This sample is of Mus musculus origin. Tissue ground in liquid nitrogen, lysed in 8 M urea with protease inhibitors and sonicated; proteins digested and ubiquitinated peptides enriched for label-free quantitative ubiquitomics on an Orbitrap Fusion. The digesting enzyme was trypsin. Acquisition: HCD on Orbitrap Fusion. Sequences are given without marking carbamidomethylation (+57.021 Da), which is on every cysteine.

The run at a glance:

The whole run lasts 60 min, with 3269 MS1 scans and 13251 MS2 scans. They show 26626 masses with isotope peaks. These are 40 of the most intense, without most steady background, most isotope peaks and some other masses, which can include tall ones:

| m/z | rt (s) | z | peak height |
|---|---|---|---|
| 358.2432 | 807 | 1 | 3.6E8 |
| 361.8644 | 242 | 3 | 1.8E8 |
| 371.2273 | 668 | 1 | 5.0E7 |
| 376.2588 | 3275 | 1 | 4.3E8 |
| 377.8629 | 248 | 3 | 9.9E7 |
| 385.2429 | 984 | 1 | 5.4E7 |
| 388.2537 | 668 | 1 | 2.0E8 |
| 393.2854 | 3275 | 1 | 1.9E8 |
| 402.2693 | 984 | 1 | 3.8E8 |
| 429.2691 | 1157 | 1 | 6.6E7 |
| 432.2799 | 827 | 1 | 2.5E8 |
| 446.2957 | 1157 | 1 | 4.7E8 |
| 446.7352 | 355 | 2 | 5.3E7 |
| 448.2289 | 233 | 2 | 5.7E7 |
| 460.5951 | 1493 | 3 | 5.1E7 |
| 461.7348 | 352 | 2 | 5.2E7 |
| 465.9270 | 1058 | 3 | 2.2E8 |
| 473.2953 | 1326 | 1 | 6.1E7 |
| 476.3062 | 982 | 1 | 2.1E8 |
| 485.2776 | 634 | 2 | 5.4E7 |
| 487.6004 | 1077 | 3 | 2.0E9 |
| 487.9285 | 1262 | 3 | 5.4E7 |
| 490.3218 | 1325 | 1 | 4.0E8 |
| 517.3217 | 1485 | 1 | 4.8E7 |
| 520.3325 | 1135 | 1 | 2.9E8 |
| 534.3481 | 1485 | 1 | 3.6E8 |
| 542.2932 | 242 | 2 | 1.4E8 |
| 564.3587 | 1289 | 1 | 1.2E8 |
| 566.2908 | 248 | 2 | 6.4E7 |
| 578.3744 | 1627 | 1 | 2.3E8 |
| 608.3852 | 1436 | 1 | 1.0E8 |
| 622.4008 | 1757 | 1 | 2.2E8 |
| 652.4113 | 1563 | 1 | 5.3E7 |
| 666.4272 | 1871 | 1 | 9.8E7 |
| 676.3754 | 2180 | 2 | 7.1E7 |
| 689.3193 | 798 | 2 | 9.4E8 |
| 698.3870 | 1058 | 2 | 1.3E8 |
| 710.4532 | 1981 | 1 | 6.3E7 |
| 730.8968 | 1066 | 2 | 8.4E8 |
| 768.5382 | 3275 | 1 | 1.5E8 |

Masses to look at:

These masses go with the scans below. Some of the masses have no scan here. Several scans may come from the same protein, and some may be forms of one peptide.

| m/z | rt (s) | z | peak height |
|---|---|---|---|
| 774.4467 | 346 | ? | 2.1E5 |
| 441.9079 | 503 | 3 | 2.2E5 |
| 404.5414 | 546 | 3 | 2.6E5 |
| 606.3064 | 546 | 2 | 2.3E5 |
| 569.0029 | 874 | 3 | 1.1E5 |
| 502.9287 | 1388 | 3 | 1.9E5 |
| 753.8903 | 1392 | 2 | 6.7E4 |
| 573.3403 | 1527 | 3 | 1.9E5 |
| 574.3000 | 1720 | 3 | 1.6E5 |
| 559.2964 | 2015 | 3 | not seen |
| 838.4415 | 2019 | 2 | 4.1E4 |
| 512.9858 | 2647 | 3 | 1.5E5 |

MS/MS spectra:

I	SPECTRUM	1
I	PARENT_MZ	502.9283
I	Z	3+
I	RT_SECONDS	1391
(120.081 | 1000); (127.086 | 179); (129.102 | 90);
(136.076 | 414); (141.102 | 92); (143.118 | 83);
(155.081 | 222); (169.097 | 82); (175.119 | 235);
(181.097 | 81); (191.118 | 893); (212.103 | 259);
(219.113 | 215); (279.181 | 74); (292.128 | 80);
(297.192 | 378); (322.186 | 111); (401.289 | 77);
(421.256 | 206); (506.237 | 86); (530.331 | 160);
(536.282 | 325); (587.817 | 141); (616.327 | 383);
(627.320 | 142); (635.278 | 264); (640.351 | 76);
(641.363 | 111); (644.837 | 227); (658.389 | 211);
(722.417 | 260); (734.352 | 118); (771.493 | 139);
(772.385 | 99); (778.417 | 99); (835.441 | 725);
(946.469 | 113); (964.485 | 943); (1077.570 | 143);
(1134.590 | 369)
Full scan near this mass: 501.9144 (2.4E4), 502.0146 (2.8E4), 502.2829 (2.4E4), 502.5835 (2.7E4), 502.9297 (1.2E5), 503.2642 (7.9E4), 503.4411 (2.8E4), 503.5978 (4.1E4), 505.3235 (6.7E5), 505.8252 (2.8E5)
Call: AFGPGIEGK(gg)DVFR
Confidence: 99%
Source protein: Filamin-B (Flnb, Q80X90)
What each peak is: imm. F at 120.081 | int. GP-CO at 127.086 | int. GP at 155.081 | y1 at 175.119 | a2 at 191.118 | int. GPG at 212.103 | b2 at 219.113 | y2 at 322.186 | y3 at 421.256 | y4 at 536.282 | y10 2+ at 616.327 | y11 2+ at 644.837 | y5 at 778.417 | y6 at 835.441 | y7-H2O at 946.469 | y7 at 964.485 | y8 at 1077.570 | y9 at 1134.590

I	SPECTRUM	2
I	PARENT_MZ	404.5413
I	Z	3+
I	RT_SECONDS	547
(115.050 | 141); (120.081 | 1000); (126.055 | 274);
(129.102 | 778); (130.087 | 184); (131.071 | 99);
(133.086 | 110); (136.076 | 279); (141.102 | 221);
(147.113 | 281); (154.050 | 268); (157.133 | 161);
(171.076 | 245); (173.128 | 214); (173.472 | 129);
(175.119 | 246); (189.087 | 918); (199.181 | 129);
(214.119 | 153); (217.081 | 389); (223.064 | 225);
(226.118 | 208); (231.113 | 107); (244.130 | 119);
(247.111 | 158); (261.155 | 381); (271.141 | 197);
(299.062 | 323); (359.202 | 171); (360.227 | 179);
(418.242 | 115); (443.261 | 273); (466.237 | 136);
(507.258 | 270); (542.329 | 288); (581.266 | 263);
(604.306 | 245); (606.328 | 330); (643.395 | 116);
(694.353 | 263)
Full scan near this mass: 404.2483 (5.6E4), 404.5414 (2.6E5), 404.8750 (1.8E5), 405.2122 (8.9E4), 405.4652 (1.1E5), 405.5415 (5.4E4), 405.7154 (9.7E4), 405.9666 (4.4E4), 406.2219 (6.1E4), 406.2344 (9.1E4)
Call: SEFK(gg)VM(ox)VNK
Confidence: 99%
Source protein: Galectin-9 (Lgals9, O08573)
What each peak is: imm. F at 120.081 | y1-H2O at 129.102 | y1-NH3 at 130.087 | y1 at 147.113 | a2 at 189.087 | b2 at 217.081 | y2-NH3 at 244.130 | y2 at 261.155 | y3 at 360.227 | y4-CH4SO at 443.261 | y4 at 507.258 | y5-CH4SO at 542.329 | y5 at 606.328

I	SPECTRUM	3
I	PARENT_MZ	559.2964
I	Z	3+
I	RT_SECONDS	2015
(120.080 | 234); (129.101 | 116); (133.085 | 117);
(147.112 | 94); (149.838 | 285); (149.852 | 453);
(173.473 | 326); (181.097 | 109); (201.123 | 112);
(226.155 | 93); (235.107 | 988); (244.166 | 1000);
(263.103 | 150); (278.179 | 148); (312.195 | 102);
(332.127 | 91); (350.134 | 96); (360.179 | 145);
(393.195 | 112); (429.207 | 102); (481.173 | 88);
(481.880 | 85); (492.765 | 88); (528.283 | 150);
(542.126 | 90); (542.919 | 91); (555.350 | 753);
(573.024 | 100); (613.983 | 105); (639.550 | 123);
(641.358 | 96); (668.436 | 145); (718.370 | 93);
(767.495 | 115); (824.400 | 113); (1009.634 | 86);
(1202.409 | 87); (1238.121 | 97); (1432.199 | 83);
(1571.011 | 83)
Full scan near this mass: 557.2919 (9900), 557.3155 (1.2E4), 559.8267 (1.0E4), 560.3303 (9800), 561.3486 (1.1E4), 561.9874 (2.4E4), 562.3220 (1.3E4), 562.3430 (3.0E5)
Call: DFSMADK(gg)VLPTIPK
Confidence: 99%
Source protein: Coatomer subunit beta' (Copb2, O55029)
What each peak is: imm. F at 120.080 | y1-H2O at 129.101 | y1 at 147.112 | y2-H2O at 226.155 | a2 at 235.107 | y2 at 244.166 | b2 at 263.103 | y5 2+ at 278.179 | b3-H2O at 332.127 | b3 at 350.134 | int. ADK(gg) at 429.207 | b4 at 481.173 | y5 at 555.350 | y6 at 668.436 | y7 at 767.495 | y8 at 1009.634

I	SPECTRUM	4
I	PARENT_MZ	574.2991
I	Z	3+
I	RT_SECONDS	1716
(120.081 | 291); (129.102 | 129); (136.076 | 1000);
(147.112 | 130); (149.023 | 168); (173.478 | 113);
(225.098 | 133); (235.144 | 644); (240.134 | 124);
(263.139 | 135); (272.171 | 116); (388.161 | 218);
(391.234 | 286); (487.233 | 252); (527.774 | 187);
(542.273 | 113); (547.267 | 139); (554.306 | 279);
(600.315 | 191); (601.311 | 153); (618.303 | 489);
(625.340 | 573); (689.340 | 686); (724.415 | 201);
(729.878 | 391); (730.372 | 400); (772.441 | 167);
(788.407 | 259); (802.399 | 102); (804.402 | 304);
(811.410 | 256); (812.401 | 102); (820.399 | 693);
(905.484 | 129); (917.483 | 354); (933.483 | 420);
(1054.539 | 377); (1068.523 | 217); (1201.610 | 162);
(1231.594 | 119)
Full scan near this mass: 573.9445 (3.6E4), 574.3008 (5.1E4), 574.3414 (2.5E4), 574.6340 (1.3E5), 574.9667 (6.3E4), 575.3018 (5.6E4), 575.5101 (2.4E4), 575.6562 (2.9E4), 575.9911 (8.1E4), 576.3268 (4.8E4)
Call: SHYVLYGLVAAM(ox)QPR
Confidence: 75%
Runners-up: something else, probability 25%
Source protein: 26S proteasome non-ATPase regulatory subunit 2 (Psmd2, Q8VDM4), if the peptide is right
What each peak is: imm. Y at 136.076 | b2 at 225.098 | int. YV-CO at 235.144 | int. YV at 263.139 | y2 at 272.171 | b3 at 388.161 | b4 at 487.233 | y4 at 547.267 | y5-CH4SO at 554.306 | b5 at 600.315 | y5 at 618.303 | y6-CH4SO at 625.340 | y6 at 689.340 | y7-CH4SO at 724.415 | y7 at 788.407 | b7 at 820.399 | a8 at 905.484 | b8 at 933.483

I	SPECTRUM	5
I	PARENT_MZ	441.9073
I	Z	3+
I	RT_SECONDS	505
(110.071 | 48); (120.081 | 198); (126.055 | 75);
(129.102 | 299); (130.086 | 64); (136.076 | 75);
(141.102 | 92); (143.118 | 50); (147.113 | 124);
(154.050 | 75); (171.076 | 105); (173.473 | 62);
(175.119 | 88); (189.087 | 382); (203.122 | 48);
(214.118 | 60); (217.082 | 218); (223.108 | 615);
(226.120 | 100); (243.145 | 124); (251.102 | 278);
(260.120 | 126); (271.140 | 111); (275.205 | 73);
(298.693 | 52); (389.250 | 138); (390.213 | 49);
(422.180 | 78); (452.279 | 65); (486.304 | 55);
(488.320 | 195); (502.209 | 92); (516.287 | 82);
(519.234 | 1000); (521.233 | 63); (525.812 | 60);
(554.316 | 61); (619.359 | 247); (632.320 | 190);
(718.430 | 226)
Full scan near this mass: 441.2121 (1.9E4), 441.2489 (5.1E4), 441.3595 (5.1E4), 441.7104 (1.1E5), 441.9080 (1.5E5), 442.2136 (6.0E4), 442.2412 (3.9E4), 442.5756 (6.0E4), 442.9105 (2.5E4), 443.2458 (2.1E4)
Relative to scan 2, the neutral mass is about 112.10 Da heavier. The peaks in common include that scan's b2 and y1. Shifted by that mass: scan 2's y4 to 619.359 (y5 here), y5 to 718.430 (y6 here).
Call: SEFK(gg)VMVNKK
Confidence: 99%
Source protein: Galectin-9 (Lgals9, O08573)
What each peak is: imm. F at 120.081 | y1-H2O at 129.102 | y1-NH3 at 130.086 | y1 at 147.113 | a2 at 189.087 | b2 at 217.082 | y2 at 275.205 | y3 at 389.250 | y4 at 488.320 | y8 2+ at 554.316 | y5 at 619.359 | y6 at 718.430

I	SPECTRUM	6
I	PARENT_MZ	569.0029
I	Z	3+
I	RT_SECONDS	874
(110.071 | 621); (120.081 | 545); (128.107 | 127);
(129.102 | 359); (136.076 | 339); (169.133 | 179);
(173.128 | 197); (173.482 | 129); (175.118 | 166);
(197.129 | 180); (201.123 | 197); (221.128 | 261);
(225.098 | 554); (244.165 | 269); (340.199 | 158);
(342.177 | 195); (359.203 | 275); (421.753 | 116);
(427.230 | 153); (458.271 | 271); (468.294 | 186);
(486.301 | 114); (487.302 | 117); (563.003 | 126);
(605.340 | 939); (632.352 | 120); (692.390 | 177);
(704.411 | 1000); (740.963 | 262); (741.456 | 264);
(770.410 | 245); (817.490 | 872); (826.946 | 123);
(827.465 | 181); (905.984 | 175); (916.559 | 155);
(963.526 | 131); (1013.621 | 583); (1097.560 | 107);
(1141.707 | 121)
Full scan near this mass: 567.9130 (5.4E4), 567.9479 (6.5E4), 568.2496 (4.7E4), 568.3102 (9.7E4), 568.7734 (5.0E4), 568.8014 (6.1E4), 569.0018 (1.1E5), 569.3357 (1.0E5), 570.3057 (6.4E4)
Call: HSPK(gg)KPVIVFVPSR
Confidence: 85%
Runners-up: HSPKK(gg)PVIVFVPSR, probability 15%
Too few site-determining ions to place the modification firmly.
Source protein: U5 small nuclear ribonucleoprotein 200 kDa helicase (Snrnp200, Q6P4T2)
What each peak is for the first candidate: imm. H at 110.071 | imm. F at 120.081 | int. PV-CO at 169.133 | y1 at 175.118 | int. PV at 197.129 | y4-NH3 2+ at 221.128 | b2 at 225.098 | int. PK(gg) at 340.199 | y3-NH3 at 342.177 | y3 at 359.203 | int. SPK(gg) at 427.230 | y4 at 458.271 | int. PK(gg)K at 468.294 | p-H2O 3+ at 563.003 | y5 at 605.340 | b5 at 692.390 | y6 at 704.411 | y12 2+ at 740.963 | y7 at 817.490 | y8 at 916.559 | y9 at 1013.621 | y10 at 1141.707

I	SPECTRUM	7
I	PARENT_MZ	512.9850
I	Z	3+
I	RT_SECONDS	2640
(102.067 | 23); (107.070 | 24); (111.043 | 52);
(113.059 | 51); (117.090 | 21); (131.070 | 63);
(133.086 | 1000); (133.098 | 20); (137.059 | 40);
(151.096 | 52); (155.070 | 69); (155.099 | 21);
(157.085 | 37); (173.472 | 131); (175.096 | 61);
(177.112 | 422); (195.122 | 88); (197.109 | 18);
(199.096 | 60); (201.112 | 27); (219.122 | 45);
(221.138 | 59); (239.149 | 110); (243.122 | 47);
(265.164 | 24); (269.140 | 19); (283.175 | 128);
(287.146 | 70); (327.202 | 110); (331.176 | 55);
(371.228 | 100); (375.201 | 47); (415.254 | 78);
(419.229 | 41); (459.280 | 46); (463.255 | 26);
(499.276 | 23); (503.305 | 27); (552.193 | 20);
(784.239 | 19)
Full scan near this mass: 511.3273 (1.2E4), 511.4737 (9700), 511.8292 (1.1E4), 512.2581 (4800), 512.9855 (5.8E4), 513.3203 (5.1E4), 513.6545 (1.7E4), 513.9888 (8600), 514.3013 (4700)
Call: no peptide assigned

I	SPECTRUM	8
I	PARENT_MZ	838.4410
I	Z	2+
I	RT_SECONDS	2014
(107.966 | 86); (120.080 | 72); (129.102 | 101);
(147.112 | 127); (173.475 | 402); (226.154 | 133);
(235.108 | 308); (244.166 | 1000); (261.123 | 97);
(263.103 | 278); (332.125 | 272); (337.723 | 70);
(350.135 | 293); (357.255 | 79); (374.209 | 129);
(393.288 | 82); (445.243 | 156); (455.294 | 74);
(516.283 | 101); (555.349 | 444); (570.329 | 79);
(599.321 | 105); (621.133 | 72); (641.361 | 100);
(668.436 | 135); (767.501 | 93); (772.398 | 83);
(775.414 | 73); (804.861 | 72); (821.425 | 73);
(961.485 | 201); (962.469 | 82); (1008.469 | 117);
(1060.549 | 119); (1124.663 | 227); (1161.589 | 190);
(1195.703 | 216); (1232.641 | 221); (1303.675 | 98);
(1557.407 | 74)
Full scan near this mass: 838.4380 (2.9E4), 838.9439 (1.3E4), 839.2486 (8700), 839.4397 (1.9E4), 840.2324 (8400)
The same neutral mass as scan 3, in a different charge state and at about the same time. Recurring here: that scan's b2, b3, y1, y2, y5, y6 and y7.
Call: DFSMADK(gg)VLPTIPK
Confidence: 99%
Source protein: Coatomer subunit beta' (Copb2, O55029)
What each peak is: imm. F at 120.080 | y1-H2O at 129.102 | y1 at 147.112 | y2-H2O at 226.154 | a2 at 235.108 | y2 at 244.166 | b2 at 263.103 | b3-H2O at 332.125 | b3 at 350.135 | y3 at 357.255 | int. K(gg)VL at 455.294 | y5 at 555.349 | y6 at 668.436 | y7 at 767.501 | y9 at 1124.663 | y10 at 1195.703

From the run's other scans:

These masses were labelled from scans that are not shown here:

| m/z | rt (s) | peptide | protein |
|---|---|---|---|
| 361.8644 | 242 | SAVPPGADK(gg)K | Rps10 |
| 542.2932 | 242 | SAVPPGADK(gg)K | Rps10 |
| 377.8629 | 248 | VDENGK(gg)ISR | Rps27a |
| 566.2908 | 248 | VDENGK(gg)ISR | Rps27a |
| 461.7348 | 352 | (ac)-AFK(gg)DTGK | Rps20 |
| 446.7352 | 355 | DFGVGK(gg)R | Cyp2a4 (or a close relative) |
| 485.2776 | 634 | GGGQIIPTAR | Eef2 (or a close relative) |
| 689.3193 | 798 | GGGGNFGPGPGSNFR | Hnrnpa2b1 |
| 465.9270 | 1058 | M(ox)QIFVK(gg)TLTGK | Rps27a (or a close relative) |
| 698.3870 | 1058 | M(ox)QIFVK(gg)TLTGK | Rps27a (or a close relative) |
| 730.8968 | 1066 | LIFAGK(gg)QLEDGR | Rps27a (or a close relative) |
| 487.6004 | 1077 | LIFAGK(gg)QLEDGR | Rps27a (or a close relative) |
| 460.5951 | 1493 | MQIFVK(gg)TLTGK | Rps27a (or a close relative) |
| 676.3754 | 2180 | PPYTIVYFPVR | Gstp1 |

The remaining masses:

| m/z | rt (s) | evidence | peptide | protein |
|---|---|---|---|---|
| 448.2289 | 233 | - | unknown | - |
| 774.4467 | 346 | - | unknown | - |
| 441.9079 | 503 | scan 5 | SEFK(gg)VMVNKK | Lgals9 |
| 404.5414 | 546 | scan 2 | SEFK(gg)VM(ox)VNK | Lgals9 |
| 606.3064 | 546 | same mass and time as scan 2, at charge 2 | SEFK(gg)VM(ox)VNK | Lgals9 |
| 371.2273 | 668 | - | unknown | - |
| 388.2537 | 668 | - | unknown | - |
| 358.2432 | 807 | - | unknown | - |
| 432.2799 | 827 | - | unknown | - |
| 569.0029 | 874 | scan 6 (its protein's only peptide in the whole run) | HSPK(gg)KPVIVFVPSR (site uncertain) | Snrnp200 (rests on one peptide) |
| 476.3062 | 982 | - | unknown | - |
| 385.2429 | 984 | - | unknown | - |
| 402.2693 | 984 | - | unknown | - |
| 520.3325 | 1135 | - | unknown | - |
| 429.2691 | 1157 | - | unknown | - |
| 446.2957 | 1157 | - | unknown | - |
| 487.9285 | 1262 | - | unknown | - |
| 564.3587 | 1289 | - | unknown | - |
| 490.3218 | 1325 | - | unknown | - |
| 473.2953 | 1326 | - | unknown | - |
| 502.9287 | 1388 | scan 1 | AFGPGIEGK(gg)DVFR | Flnb |
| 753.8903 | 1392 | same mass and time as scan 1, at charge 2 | AFGPGIEGK(gg)DVFR | Flnb |
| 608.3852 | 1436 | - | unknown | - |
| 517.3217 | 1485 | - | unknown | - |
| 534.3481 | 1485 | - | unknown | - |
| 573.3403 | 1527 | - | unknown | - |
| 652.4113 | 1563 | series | likely a PEG-type polymer or detergent, one of a series with steps of C2H4O | - |
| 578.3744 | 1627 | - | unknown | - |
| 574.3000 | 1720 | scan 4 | SHYVLYGLVAAM(ox)QPR (uncertain) | Psmd2, if the peptide is right |
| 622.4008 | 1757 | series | likely a PEG-type polymer or detergent, one of a series with steps of C2H4O | - |
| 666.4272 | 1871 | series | likely a PEG-type polymer or detergent, one of a series with steps of C2H4O | - |
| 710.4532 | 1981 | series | likely a PEG-type polymer or detergent, one of a series with steps of C2H4O | - |
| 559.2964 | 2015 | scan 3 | DFSMADK(gg)VLPTIPK | Copb2 |
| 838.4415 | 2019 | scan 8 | DFSMADK(gg)VLPTIPK | Copb2 |
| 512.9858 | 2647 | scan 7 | unknown | - |
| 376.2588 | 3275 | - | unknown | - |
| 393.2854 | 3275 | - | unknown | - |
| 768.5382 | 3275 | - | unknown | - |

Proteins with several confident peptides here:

- Scans 2 and 5: 2 peptides of Galectin-9 (Lgals9, O08573). These scans cover residues 107-116 of its 353 residues.